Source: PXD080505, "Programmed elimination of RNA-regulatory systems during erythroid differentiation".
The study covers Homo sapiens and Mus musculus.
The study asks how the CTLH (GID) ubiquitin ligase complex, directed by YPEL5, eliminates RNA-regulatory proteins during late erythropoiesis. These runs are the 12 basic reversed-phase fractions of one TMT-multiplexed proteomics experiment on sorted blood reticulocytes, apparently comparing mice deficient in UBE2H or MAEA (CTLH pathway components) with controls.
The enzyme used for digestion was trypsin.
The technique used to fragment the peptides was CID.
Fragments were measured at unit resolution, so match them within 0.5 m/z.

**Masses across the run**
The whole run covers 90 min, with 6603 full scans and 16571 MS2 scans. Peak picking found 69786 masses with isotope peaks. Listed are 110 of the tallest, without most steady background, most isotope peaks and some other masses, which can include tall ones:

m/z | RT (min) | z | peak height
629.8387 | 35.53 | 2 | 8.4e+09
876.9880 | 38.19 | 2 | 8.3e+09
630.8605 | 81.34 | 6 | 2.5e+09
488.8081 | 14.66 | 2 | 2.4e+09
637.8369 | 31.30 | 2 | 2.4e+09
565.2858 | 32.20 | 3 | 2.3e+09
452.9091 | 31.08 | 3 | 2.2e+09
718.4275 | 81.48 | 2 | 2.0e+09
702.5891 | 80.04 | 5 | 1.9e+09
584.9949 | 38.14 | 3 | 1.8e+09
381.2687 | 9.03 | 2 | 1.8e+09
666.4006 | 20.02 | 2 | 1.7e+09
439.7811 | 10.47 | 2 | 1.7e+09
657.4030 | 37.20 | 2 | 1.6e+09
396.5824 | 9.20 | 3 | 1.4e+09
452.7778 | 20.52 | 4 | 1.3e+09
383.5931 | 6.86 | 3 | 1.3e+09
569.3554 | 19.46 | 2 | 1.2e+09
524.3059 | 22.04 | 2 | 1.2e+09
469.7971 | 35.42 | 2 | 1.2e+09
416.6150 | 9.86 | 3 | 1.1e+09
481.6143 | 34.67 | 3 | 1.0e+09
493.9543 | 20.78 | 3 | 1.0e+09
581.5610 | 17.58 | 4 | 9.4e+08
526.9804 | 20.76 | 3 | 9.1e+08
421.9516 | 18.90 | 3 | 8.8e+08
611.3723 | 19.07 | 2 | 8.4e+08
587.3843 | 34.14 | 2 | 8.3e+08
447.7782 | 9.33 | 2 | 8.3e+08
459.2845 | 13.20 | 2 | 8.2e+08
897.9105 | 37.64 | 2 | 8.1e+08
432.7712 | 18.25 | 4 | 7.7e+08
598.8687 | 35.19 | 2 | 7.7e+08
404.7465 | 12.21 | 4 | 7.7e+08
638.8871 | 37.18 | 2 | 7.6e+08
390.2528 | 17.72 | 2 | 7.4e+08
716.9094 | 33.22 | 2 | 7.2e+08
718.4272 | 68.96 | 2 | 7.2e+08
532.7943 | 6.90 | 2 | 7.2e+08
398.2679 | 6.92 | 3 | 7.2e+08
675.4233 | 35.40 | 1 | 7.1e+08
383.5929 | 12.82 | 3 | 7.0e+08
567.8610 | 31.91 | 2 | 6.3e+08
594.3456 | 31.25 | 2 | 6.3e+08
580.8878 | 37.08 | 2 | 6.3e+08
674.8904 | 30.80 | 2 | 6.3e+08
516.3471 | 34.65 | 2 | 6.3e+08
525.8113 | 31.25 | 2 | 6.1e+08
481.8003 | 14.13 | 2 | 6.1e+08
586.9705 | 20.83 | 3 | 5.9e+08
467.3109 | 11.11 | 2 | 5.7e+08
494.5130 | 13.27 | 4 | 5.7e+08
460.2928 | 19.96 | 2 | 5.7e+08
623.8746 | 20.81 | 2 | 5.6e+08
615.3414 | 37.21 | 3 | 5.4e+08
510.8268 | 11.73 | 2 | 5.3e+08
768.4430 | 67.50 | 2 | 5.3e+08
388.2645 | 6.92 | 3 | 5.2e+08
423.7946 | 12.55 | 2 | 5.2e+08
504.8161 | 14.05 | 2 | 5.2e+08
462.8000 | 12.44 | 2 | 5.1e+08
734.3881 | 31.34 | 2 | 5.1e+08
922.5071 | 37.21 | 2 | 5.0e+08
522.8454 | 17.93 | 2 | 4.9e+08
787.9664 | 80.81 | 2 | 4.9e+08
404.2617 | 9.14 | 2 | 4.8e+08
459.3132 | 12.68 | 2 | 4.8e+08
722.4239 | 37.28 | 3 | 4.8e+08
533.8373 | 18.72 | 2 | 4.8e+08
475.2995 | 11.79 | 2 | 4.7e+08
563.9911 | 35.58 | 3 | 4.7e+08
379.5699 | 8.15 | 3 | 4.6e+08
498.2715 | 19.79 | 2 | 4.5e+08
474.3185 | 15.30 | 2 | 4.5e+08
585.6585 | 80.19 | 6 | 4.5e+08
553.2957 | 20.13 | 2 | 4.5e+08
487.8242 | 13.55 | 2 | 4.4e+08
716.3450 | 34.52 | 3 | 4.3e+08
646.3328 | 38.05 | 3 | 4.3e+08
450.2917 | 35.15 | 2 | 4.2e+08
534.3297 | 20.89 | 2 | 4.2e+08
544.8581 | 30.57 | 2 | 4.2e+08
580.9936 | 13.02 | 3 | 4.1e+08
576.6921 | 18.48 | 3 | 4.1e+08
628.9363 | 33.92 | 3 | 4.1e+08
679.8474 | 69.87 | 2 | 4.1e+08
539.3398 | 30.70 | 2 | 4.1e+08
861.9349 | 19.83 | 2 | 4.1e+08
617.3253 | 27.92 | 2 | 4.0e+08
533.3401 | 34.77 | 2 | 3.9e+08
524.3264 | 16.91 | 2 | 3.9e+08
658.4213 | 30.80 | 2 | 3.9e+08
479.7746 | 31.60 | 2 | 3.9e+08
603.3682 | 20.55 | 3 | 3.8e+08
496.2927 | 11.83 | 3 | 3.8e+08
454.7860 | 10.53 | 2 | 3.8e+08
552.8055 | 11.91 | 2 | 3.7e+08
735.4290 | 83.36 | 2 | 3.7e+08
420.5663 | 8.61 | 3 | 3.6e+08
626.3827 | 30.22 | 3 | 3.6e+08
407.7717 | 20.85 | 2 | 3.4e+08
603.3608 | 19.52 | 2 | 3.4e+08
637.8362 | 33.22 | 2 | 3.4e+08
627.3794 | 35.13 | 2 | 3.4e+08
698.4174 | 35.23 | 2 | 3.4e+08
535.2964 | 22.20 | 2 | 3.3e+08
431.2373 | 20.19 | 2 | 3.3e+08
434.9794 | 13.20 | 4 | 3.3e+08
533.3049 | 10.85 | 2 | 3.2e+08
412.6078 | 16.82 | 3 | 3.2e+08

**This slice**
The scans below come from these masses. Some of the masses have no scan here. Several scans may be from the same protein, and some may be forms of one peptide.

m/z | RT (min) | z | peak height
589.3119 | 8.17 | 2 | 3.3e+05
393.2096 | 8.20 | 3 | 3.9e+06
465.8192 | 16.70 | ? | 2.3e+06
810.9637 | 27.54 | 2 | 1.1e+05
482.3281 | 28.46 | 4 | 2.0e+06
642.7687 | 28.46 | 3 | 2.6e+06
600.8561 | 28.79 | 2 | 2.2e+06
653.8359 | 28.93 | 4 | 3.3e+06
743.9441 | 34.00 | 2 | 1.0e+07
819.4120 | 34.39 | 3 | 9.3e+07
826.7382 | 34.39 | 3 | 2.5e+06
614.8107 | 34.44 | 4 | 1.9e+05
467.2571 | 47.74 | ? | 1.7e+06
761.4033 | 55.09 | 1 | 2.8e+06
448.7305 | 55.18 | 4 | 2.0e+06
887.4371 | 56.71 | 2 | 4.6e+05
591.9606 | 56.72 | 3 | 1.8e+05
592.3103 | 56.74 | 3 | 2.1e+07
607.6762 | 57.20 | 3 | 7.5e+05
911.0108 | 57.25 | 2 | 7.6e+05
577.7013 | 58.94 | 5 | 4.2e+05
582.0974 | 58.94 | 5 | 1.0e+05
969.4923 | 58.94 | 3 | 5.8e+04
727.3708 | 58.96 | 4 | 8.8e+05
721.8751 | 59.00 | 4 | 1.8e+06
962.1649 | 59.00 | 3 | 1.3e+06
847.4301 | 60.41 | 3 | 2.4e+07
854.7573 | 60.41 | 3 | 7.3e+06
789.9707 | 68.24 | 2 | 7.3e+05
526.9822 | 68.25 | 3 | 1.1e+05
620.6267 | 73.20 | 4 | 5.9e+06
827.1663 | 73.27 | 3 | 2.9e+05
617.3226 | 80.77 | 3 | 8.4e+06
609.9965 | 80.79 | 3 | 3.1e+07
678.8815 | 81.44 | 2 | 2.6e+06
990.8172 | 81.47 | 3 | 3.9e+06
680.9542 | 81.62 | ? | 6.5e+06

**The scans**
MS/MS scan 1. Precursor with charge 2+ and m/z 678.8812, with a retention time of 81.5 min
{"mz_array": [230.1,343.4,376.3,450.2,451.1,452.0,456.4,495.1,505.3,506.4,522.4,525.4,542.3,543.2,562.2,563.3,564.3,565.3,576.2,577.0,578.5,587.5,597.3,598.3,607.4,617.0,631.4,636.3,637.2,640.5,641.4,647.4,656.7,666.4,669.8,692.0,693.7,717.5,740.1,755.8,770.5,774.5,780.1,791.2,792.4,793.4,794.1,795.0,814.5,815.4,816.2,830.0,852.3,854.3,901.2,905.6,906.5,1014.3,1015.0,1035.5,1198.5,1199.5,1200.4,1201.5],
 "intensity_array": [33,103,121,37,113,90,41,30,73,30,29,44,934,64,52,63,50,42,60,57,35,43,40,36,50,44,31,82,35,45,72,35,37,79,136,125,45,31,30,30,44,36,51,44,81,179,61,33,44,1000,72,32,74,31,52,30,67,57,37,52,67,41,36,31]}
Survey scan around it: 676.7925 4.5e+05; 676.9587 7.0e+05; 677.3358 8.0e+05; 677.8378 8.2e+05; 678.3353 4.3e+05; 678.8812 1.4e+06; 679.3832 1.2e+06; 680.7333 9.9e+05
Suggested sequence: (tmt)-LLMLDYGFR 0.95
Ions assigned: 815.4 is b5 | 542.3 is y4 | 669.8 is prec-H2O++ | 451.1 is y7++ | 343.4 is b1 | 816.2 is b5 13C | 543.2 is y4 13C | 1035.5 is b7 | 770.5 is y6 | 587.5 is b3 | 456.4 is b2

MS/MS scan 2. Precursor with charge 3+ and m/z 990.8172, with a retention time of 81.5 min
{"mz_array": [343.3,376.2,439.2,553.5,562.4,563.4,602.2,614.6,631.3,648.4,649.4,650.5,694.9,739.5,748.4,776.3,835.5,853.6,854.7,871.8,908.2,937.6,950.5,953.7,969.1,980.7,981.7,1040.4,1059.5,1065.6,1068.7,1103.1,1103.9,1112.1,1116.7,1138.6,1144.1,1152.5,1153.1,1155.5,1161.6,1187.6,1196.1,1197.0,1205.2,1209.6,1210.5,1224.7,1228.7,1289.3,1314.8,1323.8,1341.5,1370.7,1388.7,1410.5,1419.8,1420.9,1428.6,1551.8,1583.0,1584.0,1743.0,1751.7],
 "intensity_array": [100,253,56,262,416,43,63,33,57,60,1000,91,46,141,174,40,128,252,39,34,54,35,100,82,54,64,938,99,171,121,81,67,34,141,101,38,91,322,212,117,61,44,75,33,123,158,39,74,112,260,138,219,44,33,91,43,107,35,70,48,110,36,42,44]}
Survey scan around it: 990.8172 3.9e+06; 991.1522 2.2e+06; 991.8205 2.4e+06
Suggested sequence: (tmt)-LPIWNQPPDEYC(cam)YDDSVSWK(tmt) 0.99
Ions assigned: 649.4 is y3 | 981.7 is b6 | 562.4 is y2 | 1152.5 is b17-H2O++ | 553.5 is b3 | 1289.3 is b19-H2O++ | 376.2 is y1 | 853.6 is b5 | 748.4 is y4 | 1059.5 is y15++ or b15-H2O++ | 1209.6 is y17++ | 739.5 is b4 | 1112.1 is b16++ | 1314.8 is y19++ | 835.5 is y5 | 1205.2 is b18++ | 1065.6 is y7 | 1228.7 is y8 | 1583.0 is b11 | 1419.8 is b10 | 1116.7 is y16++ | 343.3 is b1 | 950.5 is y6 | 1388.7 is y9 | 650.5 is y3 13C | 953.7 is b13++ | 1068.7 is b15++ | 1196.1 is b18-H2O++ | 1103.1 is b16-H2O++ | 1161.6 is b17++ | 1551.8 is y10 | 694.9 is y9++ | 563.4 is y2 13C | 1743.0 is b12 | 776.3 is y10++ | 854.7 is b5 13C | 1584.0 is b11 13C | 1420.9 is b10 13C | 1370.7 is y9-H2O

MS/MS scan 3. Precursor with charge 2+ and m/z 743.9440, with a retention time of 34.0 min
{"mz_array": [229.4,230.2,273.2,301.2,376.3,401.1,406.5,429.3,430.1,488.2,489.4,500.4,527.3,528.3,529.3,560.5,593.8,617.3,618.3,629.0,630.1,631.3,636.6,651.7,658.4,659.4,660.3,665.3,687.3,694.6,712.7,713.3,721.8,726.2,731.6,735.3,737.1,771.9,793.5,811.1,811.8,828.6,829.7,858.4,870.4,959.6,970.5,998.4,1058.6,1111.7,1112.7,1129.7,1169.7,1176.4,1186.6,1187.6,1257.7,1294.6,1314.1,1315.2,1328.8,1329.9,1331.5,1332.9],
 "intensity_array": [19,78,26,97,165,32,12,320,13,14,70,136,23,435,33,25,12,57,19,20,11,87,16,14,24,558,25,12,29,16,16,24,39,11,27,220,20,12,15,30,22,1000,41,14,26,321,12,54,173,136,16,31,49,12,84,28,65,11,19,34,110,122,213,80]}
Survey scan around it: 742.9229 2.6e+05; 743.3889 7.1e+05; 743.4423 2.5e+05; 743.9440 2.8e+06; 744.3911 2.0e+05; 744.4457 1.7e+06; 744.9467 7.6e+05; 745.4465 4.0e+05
Suggested sequence: (tmt)-AQVMPNGALK(tmt) 0.99
Ions assigned: 828.6 is y6 | 659.4 is b4 | 528.3 is b3 | 959.6 is y7 | 429.3 is b2 | 1058.6 is y8 | 376.3 is y1 | 1111.7 is b9 | 500.4 is a3 | 301.2 is b1 | 631.3 is a4 | 1186.6 is y9 | 489.4 is y2 | 617.3 is y4 | 1169.7 is y9-NH3 | 829.7 is y6 13C | 529.3 is b3 13C | 401.1 is a2 | 1187.6 is y9 13C | 870.4 is b6 | 273.2 is a1 | 660.3 is b4 13C | 560.5 is y3 | 618.3 is y4 13C | 1112.7 is b9 13C

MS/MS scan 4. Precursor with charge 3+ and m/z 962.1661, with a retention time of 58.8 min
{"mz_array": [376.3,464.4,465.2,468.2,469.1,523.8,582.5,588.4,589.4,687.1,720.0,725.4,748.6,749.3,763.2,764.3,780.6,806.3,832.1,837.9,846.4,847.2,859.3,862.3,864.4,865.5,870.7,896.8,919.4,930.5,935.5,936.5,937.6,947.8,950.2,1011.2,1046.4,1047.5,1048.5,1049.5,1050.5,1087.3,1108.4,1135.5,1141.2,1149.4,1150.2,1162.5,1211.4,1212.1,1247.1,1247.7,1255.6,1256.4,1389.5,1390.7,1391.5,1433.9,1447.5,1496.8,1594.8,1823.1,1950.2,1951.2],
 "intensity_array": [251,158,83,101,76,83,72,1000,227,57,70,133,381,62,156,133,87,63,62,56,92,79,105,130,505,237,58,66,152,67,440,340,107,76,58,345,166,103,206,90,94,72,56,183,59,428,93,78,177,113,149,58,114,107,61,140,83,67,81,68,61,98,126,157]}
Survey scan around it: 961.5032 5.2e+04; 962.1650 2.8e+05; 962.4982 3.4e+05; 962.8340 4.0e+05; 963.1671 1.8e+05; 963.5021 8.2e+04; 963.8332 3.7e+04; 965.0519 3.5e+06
Suggested sequence: (tmt)-YAPTTTPSPEDGFEVQPLHPDK(tmt) 0.99
Ions assigned: 588.4 is y3 | 864.4 is b6 | 935.5 is y6 | 1149.4 is b19++ | 748.6 is y11++ | 1011.2 is y16++ | 376.3 is y1 | 865.5 is b6 13C | 589.4 is y3 13C | 1048.5 is b8 | 1211.4 is y20++ | 464.4 is b2 | 919.4 is y14++ | 1247.1 is y21++ | 725.4 is y4 | 1255.6 is b21++ | 468.2 is y6++ | 846.4 is b6-H2O | 1049.5 is b8 13C | 1162.5 is y19++ | 720.0 is y10++ | 870.7 is y13++

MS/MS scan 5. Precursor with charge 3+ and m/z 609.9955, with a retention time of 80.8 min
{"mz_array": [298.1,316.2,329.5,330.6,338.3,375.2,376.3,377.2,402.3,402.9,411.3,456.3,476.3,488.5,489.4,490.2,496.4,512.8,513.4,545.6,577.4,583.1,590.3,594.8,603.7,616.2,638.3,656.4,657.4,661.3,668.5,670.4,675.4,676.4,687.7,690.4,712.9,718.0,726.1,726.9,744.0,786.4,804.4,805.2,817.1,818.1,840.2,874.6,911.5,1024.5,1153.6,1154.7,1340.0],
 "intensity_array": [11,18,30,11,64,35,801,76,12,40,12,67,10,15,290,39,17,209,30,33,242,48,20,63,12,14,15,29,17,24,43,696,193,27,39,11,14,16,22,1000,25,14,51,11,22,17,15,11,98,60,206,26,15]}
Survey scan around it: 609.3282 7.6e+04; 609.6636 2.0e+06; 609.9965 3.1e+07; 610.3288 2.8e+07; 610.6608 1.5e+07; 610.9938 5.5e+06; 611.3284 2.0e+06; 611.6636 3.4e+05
Suggested sequence: (tmt)-MNYSDAIEWLK(tmt) 0.99
Ions assigned: 726.9 is b10++ | 376.3 is y1 | 670.4 is b9++ | 489.4 is y2 | 577.4 is b8++ | 512.8 is b7++ | 1153.6 is b8 | 675.4 is y3 | 911.5 is b6 | 377.2 is y1 13C | 456.3 is b6++ | 338.3 is y3++ | 1024.5 is b7 | 668.5 is y9-H2O++ | 402.9 is y4++ | 490.2 is y2 13C | 676.4 is y3 13C | 1154.7 is b8 13C | 661.3 is b9-H2O++ | 638.3 is b3

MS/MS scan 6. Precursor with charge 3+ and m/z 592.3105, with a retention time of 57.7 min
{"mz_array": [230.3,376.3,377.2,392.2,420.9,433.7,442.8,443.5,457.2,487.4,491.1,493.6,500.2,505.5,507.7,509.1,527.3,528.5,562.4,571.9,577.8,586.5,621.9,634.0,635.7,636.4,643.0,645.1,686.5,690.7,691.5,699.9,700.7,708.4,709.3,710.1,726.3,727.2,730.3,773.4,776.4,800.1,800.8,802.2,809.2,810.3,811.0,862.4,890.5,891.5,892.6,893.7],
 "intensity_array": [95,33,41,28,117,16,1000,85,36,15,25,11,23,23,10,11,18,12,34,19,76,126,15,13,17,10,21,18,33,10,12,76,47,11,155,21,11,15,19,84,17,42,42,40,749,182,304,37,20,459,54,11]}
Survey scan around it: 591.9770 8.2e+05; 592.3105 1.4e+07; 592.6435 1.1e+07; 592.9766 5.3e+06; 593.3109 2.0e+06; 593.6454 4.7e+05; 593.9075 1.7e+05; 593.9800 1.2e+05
Suggested sequence: (tmt)-FNVWDTAGQEK(tmt) plus a sodium ion in place of a proton (+21.982 Da), site not determined 0.90
Ions assigned: 442.8 is y6++ | 891.5 is b5 | 586.5 is prec-H2O+++ | 699.9 is y10++ | 892.6 is b5 13C | 377.2 is b1 | 562.4 is a3 | 376.3 is y1 | 392.2 is y5++ | 500.2 is y7++ | 643.0 is y9++

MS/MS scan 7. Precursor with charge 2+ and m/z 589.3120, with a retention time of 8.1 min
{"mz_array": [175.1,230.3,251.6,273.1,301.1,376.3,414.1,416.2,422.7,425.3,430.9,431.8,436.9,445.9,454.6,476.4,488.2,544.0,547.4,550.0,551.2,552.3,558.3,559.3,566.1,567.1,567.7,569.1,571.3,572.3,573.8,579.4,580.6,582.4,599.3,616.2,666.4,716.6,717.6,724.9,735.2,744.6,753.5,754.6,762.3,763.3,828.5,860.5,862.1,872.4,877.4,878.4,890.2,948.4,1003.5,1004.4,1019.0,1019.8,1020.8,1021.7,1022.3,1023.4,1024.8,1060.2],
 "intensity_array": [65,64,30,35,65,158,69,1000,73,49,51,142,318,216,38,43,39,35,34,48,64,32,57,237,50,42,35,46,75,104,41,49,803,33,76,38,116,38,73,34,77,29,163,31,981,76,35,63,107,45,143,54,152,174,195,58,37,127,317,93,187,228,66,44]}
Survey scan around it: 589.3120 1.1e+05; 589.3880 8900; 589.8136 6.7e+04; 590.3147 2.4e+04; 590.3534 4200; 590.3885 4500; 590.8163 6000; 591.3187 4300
Suggested sequence: (tmt)-ADYSSHLR 0.99
Ions assigned: 416.2 is b2 | 762.3 is y6 | 580.6 is prec-H2O++ | 436.9 is b6-H2O++ | 445.9 is b6++ | 1003.5 is b7 | 753.5 is b5 | 890.2 is b6 | 877.4 is y7 | 666.4 is b4 | 735.2 is b5-H2O | 599.3 is y5 | 763.3 is y6 13C | 175.1 is y1 | 301.1 is b1 | 551.2 is a3 | 860.5 is y7-NH3 | 1004.4 is b7 13C | 878.4 is y7 13C | 579.4 is b3 | 425.3 is y3 | 872.4 is b6-H2O | 273.1 is a1 | 754.6 is b5 13C

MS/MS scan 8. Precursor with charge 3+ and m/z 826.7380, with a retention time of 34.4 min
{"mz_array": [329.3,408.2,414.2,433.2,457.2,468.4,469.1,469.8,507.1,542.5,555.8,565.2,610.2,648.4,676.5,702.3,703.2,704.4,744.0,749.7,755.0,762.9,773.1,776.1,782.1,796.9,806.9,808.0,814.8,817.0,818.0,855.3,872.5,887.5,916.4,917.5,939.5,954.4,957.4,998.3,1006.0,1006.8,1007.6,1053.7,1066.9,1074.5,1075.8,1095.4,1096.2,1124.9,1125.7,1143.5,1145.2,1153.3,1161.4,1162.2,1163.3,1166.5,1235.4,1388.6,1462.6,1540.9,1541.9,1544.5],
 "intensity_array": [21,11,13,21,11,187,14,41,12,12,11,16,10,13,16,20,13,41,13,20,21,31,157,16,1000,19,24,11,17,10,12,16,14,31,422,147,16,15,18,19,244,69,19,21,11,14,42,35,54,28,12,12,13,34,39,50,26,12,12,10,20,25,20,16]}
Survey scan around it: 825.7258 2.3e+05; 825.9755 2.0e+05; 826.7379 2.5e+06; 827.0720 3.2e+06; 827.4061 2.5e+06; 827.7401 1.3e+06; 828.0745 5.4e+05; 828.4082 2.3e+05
Suggested sequence: no peptide assigned

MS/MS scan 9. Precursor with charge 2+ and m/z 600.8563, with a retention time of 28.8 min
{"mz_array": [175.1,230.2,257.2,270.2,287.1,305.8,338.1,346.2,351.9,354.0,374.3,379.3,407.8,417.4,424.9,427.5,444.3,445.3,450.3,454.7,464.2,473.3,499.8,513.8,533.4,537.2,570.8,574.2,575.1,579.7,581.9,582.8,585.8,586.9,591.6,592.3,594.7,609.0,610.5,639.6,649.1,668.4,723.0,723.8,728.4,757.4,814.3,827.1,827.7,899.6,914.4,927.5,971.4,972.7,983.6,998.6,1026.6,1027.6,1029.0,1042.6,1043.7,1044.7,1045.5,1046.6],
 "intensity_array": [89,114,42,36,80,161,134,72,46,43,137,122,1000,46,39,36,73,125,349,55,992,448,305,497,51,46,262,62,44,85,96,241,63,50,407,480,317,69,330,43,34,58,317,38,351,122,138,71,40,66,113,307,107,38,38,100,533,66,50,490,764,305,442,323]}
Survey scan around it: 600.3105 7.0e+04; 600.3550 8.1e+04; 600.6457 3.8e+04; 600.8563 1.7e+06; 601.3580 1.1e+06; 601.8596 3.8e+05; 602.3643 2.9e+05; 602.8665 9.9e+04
Suggested sequence: (tmt)-GSVHFGLVR 0.99
Ions assigned: 407.8 is b6++ | 464.2 is b7++ | 1026.6 is b8 | 513.8 is b8++ | 473.3 is b3 | 728.4 is y6 | 610.5 is b4 | 927.5 is b7 | 305.8 is b4++ | 814.3 is b6 | 374.3 is b2 | 445.3 is a3 | 379.3 is b5++ | 757.4 is b5 | 914.4 is y8 | 998.6 is a8 | 175.1 is y1 | 444.3 is y4 | 346.2 is a2 | 1027.6 is b8 13C | 899.6 is a7 | 574.2 is y5-NH3 | 257.2 is y2-NH3

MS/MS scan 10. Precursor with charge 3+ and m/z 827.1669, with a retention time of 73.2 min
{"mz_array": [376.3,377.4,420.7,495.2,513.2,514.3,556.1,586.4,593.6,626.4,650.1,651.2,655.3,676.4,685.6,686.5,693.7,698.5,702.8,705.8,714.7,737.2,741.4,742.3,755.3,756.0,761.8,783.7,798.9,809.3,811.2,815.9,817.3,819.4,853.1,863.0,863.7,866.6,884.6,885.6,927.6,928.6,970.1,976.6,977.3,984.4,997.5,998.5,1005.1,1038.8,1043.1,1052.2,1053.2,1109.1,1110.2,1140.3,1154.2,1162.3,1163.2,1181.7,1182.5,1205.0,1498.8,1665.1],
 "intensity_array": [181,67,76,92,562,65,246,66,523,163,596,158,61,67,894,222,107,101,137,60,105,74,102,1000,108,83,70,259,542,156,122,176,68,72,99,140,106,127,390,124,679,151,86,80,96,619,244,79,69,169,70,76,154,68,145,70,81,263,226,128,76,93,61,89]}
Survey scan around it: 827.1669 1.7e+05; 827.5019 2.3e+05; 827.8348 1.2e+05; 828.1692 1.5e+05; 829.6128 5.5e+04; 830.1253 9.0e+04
Suggested sequence: (tmt)-K(tmt)LDAGNQLALIEELHK(tmt) 0.99
Ions assigned: 742.3 is b10++ | 685.6 is b9++ | 927.6 is b13++ | 984.4 is b14++ | 650.1 is b8++ | 513.2 is y2 | 798.9 is b11++ | 593.6 is b7++ | 884.6 is y5 | 556.1 is y7++ or y13+++ | 997.5 is y6 | 376.3 is y1 | 626.4 is y3 | 863.0 is b12++ | 1181.7 is y8 | 866.6 is y5-H2O | 885.6 is y5 13C | 755.3 is y4 | 1665.1 is y13 | 998.5 is y6 13C | 676.4 is b9-H2O++ | 377.4 is y1 13C | 514.3 is y2 13C

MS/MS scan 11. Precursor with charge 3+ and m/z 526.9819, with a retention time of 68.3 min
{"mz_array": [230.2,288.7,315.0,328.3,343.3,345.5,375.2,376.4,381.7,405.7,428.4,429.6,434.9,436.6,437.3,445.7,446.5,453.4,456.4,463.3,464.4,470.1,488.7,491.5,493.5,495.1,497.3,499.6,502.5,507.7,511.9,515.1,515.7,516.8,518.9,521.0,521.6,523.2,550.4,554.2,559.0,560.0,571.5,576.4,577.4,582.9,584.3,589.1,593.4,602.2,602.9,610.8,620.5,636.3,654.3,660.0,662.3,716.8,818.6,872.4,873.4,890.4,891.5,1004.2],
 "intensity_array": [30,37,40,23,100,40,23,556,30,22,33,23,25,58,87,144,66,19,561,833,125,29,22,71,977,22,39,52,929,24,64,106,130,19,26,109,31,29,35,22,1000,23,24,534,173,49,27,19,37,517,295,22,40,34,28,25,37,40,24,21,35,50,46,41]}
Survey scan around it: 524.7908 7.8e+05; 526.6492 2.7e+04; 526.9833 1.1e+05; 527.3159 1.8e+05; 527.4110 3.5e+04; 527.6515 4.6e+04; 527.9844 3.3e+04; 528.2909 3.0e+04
Suggested sequence: (tmt)-SQIMNSLLSK(tmt) 0.98
Ions assigned: 559.0 is b8++ | 493.5 is b7-H2O++ | 502.5 is b7++ | 463.3 is y2 | 376.4 is y1 | 576.4 is y3 | 602.2 is b9++ | 577.4 is y3 13C | 445.7 is b6++ or y6++ | 464.4 is y2 13C | 521.0 is prec-H2O+++

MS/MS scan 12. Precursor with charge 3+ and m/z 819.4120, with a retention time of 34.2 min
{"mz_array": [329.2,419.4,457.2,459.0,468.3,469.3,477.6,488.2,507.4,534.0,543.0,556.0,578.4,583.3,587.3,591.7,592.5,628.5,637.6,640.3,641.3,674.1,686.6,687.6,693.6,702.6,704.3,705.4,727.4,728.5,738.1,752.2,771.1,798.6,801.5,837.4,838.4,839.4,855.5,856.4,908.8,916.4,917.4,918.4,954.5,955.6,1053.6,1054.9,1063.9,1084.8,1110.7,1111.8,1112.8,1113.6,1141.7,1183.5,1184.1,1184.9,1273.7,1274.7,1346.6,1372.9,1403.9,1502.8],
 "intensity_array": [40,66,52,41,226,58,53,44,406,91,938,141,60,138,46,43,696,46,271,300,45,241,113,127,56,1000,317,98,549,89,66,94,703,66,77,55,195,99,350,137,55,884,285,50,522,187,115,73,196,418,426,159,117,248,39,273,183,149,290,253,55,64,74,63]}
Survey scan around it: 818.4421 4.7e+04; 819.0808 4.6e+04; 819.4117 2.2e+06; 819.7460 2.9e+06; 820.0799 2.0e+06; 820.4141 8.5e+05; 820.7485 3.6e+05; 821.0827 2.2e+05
Suggested sequence: (tmt)-VQSC(cam)PDPAVYGVVQSGDHVGR 0.99
Ions assigned: 702.6 is b11++ | 543.0 is b8++ | 916.4 is b6 | 771.1 is y15++ | 592.5 is b9++ | 727.4 is y7 | 954.5 is y9 | 1110.7 is y11 | 507.4 is b7++ | 855.5 is y8 | 704.3 is b4 | 640.3 is y6 | 1273.7 is y12 | 917.4 is b6 13C | 1183.5 is b9 | 637.6 is y12++ | 1274.7 is y12 13C | 674.1 is b10++ | 468.3 is y4 | 1063.9 is b18++ | 838.4 is y8-NH3 | 955.6 is y9 13C | 1111.8 is y11 13C | 556.0 is y11++ | 583.3 is y5 | 856.4 is y8 13C | 1053.6 is y10 | 839.4 is y8-NH3 13C | 705.4 is b4 13C | 752.2 is b12++ | 728.5 is y7 13C | 1403.9 is b11 | 1372.9 is y13 | 1502.8 is b12 | 469.3 is y4 13C | 693.6 is b11-H2O++ | 1346.6 is b10 | 837.4 is y8-H2O | 457.2 is b2 | 628.5 is y12-H2O++ | 641.3 is y6 13C | 329.2 is b1 | 1141.7 is b20++

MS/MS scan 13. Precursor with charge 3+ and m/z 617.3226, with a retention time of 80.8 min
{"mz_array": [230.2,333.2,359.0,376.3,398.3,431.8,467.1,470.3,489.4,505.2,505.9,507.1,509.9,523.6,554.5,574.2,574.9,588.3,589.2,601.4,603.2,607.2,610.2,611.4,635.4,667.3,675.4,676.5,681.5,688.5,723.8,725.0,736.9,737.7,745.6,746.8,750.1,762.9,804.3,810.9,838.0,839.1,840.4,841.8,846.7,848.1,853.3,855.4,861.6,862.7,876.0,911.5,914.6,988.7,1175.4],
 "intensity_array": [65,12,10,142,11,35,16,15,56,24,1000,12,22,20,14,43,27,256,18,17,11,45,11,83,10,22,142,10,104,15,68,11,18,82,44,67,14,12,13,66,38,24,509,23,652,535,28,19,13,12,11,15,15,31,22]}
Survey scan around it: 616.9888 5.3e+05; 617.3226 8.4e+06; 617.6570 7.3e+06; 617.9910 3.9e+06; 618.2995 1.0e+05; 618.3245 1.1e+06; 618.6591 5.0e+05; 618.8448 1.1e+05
Relative to scan 5, the neutral mass is about 21.98 Da heavier. Recurring here: scan 5's y1, y2 and y3. Moved by the same mass, divided by the ion's charge: scan 5's b8 to 1175.4, b8++ to 588.3, b9++ to 681.5, b10++ to 737.7.
Suggested sequence: (tmt)-MNYSDAIEWLK(tmt) with a sodium ion in place of a proton (+21.982 Da) (unlocalised) 0.90
Ions assigned: 505.9 is y6++ | 840.4 is b5 | 588.3 is b8++ | 376.3 is y1 | 675.4 is y3 | 681.5 is b9++ | 611.4 is prec-H2O+++ | 737.7 is b10++ | 489.4 is y2 | 607.2 is y8++ | 745.6 is y10++ | 1175.4 is b8 | 676.5 is y3 13C

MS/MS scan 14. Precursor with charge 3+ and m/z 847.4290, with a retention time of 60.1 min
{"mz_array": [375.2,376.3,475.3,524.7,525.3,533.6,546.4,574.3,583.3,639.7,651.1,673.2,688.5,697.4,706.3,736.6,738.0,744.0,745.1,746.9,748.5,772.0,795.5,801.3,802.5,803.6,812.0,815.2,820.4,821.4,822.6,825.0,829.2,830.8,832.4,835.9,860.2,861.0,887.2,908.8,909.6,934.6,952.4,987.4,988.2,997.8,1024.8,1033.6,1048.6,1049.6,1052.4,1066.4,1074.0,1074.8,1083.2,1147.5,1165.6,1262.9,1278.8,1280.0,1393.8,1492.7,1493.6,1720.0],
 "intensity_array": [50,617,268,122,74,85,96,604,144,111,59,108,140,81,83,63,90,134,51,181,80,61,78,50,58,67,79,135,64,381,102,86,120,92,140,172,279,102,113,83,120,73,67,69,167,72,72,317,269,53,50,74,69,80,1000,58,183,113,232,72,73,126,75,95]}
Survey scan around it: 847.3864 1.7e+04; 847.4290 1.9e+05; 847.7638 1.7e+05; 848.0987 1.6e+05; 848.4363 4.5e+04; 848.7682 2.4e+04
Suggested sequence: (tmt)-STDSQC(cam)GTVIDVNIDC(cam)AVK(tmt) 0.99
Ions assigned: 1083.2 is b18++ | 376.3 is y1 | 574.3 is b9-H2O++ or y8++ | 821.4 is y5 | 1033.6 is b17++ | 1048.6 is y7 | 475.3 is y2 | 1165.6 is b9 | 746.9 is b12++ | 583.3 is b9++ | 1492.7 is b12 | 639.7 is b10++ | 822.6 is y5 13C | 546.4 is y3 | 738.0 is y11++ or b12-H2O++ | 706.3 is y4 | 697.4 is b11++ | 748.5 is b5 | 1493.6 is b12 13C | 1066.4 is b8 | 934.6 is y6 | 1393.8 is b11 | 1074.0 is b18-H2O++ | 1049.6 is y7 13C

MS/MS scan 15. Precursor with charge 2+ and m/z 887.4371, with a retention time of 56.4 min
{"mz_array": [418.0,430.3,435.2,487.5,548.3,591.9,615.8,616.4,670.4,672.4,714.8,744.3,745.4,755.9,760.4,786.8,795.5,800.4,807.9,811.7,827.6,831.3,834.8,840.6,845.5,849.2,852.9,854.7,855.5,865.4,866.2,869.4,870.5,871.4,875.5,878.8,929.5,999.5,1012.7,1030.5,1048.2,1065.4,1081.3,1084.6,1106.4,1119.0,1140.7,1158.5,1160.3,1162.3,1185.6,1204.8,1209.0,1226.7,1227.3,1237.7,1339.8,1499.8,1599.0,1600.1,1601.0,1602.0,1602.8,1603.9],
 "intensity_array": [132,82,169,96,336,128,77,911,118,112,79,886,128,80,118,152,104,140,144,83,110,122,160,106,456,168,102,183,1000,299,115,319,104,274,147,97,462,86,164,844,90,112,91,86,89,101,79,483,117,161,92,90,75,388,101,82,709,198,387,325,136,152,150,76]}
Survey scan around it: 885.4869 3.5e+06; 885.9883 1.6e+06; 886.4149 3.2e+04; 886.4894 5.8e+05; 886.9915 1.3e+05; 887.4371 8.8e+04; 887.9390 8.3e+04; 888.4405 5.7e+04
Suggested sequence: (tmt)-AEWPSETPVLC(cam)QQ 0.99
Ions assigned: 616.4 is b3 | 744.3 is y6 | 1030.5 is b7 | 1339.8 is b10 | 1158.5 is y10 | 929.5 is b6 | 845.5 is y7 | 1226.7 is b9 | 548.3 is y4 | 1499.8 is b11 | 435.2 is y3 | 800.4 is b5 | 745.4 is y6 13C | 430.3 is b2 | 1140.7 is y10-H2O

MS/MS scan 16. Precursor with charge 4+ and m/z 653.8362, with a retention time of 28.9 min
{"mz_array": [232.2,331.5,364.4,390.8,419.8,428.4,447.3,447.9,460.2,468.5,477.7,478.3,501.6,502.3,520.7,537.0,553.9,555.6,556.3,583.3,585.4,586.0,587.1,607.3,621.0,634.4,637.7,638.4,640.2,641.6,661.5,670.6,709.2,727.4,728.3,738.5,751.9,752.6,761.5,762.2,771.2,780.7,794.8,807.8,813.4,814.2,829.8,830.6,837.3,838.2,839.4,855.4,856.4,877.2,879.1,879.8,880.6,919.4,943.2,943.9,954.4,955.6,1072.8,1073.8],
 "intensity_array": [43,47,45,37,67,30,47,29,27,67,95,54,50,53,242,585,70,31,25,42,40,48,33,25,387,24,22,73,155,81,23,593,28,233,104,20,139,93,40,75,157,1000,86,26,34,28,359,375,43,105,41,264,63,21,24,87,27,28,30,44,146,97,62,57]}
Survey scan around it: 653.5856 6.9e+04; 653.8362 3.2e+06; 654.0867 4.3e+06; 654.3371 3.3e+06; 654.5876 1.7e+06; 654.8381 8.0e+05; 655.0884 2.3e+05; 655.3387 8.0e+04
Relative to scan 12, this peptide measures about 156.10 Da heavier. The peaks in common include that scan's y5, y6, y7, y8, y9 and y15++. Shifted by that mass, divided by the ion's charge: that scan's b8++ to 621.0 (b9++ here), b9++ to 670.6 (b10++ here), b10++ to 751.9 (b11++ here), b11++ to 780.7 (b12++ here), b12++ to 829.8 (b13++ here).
Suggested sequence: (tmt)-RVQSC(cam)PDPAVYGVVQSGDHVGR 0.99
Ions assigned: 780.7 is b12++ | 670.6 is b10++ | 537.0 is b7++ | 621.0 is b9++ | 829.8 is b13++ | 855.4 is y8 | 727.4 is y7 | 771.2 is y15++ | 640.2 is y6 | 954.4 is y9 | 751.9 is b11++ | 728.3 is y7 13C | 955.6 is y9 13C | 477.7 is y9++ | 879.8 is b14++ | 794.8 is b20+++ | 856.4 is y8 13C | 232.2 is y2 | 583.3 is y5

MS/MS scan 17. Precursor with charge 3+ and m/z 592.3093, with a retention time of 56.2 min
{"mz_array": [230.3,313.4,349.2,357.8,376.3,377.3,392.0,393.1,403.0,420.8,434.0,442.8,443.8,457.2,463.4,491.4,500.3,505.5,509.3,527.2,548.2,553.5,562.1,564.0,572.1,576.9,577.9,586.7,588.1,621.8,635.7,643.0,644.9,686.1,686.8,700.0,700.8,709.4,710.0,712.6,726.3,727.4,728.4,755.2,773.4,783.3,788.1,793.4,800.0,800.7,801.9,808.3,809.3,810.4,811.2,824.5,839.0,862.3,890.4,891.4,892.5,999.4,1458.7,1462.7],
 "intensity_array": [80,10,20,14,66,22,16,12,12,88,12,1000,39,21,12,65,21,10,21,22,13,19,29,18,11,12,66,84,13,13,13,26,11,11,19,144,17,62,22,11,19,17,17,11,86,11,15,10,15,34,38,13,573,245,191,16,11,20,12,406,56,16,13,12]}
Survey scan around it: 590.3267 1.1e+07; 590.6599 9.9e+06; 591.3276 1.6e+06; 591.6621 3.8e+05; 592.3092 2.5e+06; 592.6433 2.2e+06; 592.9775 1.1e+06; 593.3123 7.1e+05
The same precursor as scan 6, but 2 min earlier. The peaks in common include that scan's b1, b5, y1, y6++, y7++, y9++ and y10++.
Suggested sequence: (tmt)-FNVWDTAGQEK(tmt) and a sodium ion in place of a proton (+21.982 Da), position not fixed by the fragments 0.90
Ions assigned: 442.8 is y6++ | 891.4 is b5 | 700.0 is y10++ | 586.7 is prec-H2O+++ | 376.3 is y1 | 491.4 is b2 | 892.5 is b5 13C | 643.0 is y9++ | 377.3 is b1 | 527.2 is y2 | 500.3 is y7++ | 509.3 is y2-H2O | 349.2 is a1

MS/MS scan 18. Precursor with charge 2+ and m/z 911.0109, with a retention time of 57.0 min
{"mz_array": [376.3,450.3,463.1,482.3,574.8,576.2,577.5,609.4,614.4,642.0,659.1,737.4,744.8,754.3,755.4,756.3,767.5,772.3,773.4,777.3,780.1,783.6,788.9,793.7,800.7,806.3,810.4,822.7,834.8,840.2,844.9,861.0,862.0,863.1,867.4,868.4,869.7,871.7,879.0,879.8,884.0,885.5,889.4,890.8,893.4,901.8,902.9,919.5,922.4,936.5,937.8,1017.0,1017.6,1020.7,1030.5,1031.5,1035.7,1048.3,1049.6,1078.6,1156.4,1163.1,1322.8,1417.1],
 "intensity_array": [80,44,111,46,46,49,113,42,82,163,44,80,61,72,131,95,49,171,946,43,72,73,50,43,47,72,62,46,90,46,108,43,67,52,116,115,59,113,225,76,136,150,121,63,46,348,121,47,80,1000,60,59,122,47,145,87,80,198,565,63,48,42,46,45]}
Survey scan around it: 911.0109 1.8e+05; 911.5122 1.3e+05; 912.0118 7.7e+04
Suggested sequence: LIGTNC(cam)IIYPVNSK(tmt) 0.99
Ions assigned: 936.5 is y6 | 773.4 is y5 | 1049.6 is y7 | 901.8 is prec-H2O++ | 1048.3 is b9 | 772.3 is b7 | 885.5 is b8 | 1030.5 is b9-H2O | 755.4 is b7-NH3 or y5-H2O | 867.4 is b8-H2O | 577.5 is y3 | 463.1 is y2 | 376.3 is y1 | 754.3 is b7-H2O | 919.5 is y6-NH3 | 482.3 is b5-NH3 | 1322.8 is y9 | 659.1 is b6

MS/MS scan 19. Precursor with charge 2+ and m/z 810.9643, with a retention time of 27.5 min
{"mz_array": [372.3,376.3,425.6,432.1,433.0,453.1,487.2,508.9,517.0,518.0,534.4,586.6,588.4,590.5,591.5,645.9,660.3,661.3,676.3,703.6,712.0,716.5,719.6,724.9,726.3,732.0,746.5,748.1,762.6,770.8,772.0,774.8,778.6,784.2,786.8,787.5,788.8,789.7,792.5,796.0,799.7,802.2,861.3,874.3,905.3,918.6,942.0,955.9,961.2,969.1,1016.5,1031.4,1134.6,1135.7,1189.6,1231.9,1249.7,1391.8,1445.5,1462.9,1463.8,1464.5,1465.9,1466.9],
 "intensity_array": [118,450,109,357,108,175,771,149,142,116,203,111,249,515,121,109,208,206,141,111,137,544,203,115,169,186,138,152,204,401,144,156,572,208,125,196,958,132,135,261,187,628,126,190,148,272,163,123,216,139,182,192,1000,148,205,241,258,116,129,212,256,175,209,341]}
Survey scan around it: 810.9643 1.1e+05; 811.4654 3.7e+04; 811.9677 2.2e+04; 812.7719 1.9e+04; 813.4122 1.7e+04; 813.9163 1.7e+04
Suggested sequence: (tmt)-AADTQVSETLK(tmt) 0.99
Ions assigned: 1134.6 is y8 | 487.2 is b3 | 802.2 is prec-H2O++ | 716.5 is b5 | 590.5 is y3 | 376.3 is y1 | 1249.7 is y9 | 588.4 is b4 | 719.6 is y4 | 787.5 is a6 | 1031.4 is b8 | 1135.7 is y8 13C | 591.5 is y3 13C | 372.3 is b2

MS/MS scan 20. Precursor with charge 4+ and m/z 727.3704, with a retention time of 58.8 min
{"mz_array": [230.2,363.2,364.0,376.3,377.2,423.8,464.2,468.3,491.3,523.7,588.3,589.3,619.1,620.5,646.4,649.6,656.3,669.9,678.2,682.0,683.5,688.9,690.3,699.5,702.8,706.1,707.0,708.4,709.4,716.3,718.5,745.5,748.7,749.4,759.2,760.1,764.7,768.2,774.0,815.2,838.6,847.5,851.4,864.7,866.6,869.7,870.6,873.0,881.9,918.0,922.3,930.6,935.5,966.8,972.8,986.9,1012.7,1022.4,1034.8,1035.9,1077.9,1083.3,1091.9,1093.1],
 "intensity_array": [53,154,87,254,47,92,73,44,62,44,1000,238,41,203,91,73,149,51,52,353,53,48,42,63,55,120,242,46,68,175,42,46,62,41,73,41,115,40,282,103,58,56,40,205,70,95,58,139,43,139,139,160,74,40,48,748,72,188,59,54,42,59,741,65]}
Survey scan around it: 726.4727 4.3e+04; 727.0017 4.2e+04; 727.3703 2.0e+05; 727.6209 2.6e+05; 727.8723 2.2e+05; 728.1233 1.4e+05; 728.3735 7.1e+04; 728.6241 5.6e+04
Compared with scan 4, the neutral mass is about 21.98 Da heavier. Recurring here: scan 4's b2, y1, y3, y6 and y11++. Moved by the same mass, divided by the ion's charge: scan 4's y16++ to 1022.4.
Suggested sequence: (tmt)-YAPTTTPSPEDGFEVQPLHPDK(tmt), carrying a sodium ion in place of a proton (+21.982 Da) at an undetermined site 0.90
Ions assigned: 588.3 is y3 | 986.9 is b16++ | 1091.9 is b18++ | 682.0 is y16+++ | 376.3 is y1 | 589.3 is y3 13C | 620.5 is y14+++ | 1022.4 is y16++ | 363.2 is y4++ | 922.3 is b15++ | 815.2 is y20+++ | 646.4 is y9++ | 935.5 is y6 | 464.2 is b2 | 491.3 is y2 | 748.7 is y11++ | 838.6 is y5 | 377.2 is y1 13C | 708.4 is y4-NH3

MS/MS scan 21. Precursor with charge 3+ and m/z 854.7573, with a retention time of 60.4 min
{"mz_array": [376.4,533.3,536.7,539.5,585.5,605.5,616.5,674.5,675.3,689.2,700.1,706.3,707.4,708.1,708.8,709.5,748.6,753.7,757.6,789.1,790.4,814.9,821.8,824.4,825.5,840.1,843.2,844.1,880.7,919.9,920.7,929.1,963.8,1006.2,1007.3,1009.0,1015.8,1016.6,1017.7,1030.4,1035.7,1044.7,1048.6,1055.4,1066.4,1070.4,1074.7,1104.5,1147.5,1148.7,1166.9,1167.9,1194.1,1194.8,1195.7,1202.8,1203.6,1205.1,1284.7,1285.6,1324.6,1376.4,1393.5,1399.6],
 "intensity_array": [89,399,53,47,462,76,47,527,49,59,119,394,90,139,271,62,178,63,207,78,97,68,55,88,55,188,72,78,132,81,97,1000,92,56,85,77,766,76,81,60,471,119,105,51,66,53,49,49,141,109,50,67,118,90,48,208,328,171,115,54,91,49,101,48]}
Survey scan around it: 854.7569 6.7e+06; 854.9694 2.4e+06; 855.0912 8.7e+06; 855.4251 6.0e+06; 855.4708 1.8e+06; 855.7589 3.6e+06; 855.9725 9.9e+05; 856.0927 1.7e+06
Suggested sequence: no reliable match

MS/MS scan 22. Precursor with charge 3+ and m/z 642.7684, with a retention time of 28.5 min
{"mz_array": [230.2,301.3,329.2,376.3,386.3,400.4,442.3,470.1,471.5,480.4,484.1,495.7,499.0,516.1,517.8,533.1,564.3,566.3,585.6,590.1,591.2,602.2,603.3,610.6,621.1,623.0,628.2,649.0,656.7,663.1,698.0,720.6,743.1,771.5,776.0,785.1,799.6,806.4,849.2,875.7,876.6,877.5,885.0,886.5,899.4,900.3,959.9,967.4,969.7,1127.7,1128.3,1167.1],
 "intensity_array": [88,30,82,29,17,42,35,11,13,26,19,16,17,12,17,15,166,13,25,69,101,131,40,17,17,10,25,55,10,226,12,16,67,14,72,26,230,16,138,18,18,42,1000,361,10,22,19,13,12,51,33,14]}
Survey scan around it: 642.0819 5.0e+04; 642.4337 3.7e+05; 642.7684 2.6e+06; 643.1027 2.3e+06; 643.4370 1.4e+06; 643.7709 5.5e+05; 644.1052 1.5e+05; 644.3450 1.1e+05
Suggested sequence: (tmt)-VLK(tmt)PAK(tmt)PEK(tmt) 0.99
Ions assigned: 799.6 is b3 or y8++ | 663.1 is b6++ | 564.3 is y6++ | 602.2 is y3 | 329.2 is b1 | 776.0 is b8++ | 743.1 is y7++ | 1127.7 is y6 | 400.4 is b3++ | 603.3 is y3 13C | 442.3 is b2 | 301.3 is a1 | 376.3 is y1 | 480.4 is y4++

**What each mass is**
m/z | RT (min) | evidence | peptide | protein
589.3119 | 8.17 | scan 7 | (tmt)-ADYSSHLR | Gcn1
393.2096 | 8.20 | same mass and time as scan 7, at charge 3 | (tmt)-ADYSSHLR | Gcn1
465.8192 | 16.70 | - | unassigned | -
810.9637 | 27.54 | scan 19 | (tmt)-AADTQVSETLK(tmt) | Gcn1
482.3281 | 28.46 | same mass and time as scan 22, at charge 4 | (tmt)-VLK(tmt)PAK(tmt)PEK(tmt) | Abcf1
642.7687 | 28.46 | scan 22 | (tmt)-VLK(tmt)PAK(tmt)PEK(tmt) | Abcf1
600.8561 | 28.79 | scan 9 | (tmt)-GSVHFGLVR | Ube2o
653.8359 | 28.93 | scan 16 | (tmt)-RVQSC(cam)PDPAVYGVVQSGDHVGR | Ube2o
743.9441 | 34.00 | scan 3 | (tmt)-AQVMPNGALK(tmt) | Ube2o
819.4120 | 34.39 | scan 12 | (tmt)-VQSC(cam)PDPAVYGVVQSGDHVGR | Ube2o
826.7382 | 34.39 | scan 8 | unassigned | -
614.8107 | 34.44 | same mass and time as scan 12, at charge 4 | (tmt)-VQSC(cam)PDPAVYGVVQSGDHVGR | Ube2o
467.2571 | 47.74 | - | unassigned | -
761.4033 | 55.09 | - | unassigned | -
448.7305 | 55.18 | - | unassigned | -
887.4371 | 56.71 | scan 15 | (tmt)-AEWPSETPVLC(cam)QQ | Ube2o
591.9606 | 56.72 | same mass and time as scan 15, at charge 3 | (tmt)-AEWPSETPVLC(cam)QQ | Ube2o
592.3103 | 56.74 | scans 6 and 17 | (tmt)-FNVWDTAGQEK(tmt) plus a sodium ion in place of a proton (+21.982 Da), site not determined | Ran (or a close relative)
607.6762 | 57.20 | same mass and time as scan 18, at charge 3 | LIGTNC(cam)IIYPVNSK(tmt) | Ube2o
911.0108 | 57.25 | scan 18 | LIGTNC(cam)IIYPVNSK(tmt) | Ube2o
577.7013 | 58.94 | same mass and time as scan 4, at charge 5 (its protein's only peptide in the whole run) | (tmt)-YAPTTTPSPEDGFEVQPLHPDK(tmt) | Slc6a9 (rests on one peptide)
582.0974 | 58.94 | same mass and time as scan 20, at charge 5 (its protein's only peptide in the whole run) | (tmt)-YAPTTTPSPEDGFEVQPLHPDK(tmt) plus a sodium ion in place of a proton (+21.982 Da), site not determined | Slc6a9 (rests on one peptide)
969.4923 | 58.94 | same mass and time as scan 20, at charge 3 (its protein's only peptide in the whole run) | (tmt)-YAPTTTPSPEDGFEVQPLHPDK(tmt) with a sodium ion in place of a proton (+21.982 Da) (unlocalised) | Slc6a9 (rests on one peptide)
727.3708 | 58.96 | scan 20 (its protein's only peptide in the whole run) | (tmt)-YAPTTTPSPEDGFEVQPLHPDK(tmt) + a sodium ion in place of a proton (+21.982 Da) (site open) | Slc6a9 (rests on one peptide)
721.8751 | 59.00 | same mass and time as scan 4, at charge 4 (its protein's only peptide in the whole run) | (tmt)-YAPTTTPSPEDGFEVQPLHPDK(tmt) | Slc6a9 (rests on one peptide)
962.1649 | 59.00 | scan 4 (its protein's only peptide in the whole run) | (tmt)-YAPTTTPSPEDGFEVQPLHPDK(tmt) | Slc6a9 (rests on one peptide)
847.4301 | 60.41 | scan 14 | (tmt)-STDSQC(cam)GTVIDVNIDC(cam)AVK(tmt) | Ube2o
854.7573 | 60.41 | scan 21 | unassigned | -
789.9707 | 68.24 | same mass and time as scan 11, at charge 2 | (tmt)-SQIMNSLLSK(tmt) | Gvin1
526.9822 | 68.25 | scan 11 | (tmt)-SQIMNSLLSK(tmt) | Gvin1
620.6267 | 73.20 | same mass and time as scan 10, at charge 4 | (tmt)-K(tmt)LDAGNQLALIEELHK(tmt) | Gcn1
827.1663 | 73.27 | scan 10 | (tmt)-K(tmt)LDAGNQLALIEELHK(tmt) | Gcn1
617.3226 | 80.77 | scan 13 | (tmt)-MNYSDAIEWLK(tmt), carrying a sodium ion in place of a proton (+21.982 Da) at an undetermined site | Nars1
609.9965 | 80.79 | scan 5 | (tmt)-MNYSDAIEWLK(tmt) | Nars1
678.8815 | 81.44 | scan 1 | (tmt)-LLMLDYGFR | Gvin1
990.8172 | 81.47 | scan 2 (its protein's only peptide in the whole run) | (tmt)-LPIWNQPPDEYC(cam)YDDSVSWK(tmt) | Rhag (rests on one peptide)
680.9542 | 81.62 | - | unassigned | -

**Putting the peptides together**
- Scans 1 and 11: 2 peptides of Interferon-induced very large GTPase 1 (Gvin1, Q80SU7). These scans cover residues 914-922 and 1072-1081 of its 2427 residues.
- Scans 3, 9, 12, 14, 15, 16 and 18: 7 peptides of (E3-independent) E2 ubiquitin-conjugating enzyme UBE2O (Ube2o, Q6ZPJ3). These scans cover residues 67-75, 153-185, 589-610, 897-909 and 1152-1161 of its 1288 residues.
- Scans 7, 10 and 19: 3 peptides of Stalled ribosome sensor GCN1 (Gcn1, E9PVA8). These scans cover residues 2-12, 2184-2191 and 2222-2237 of its 2671 residues.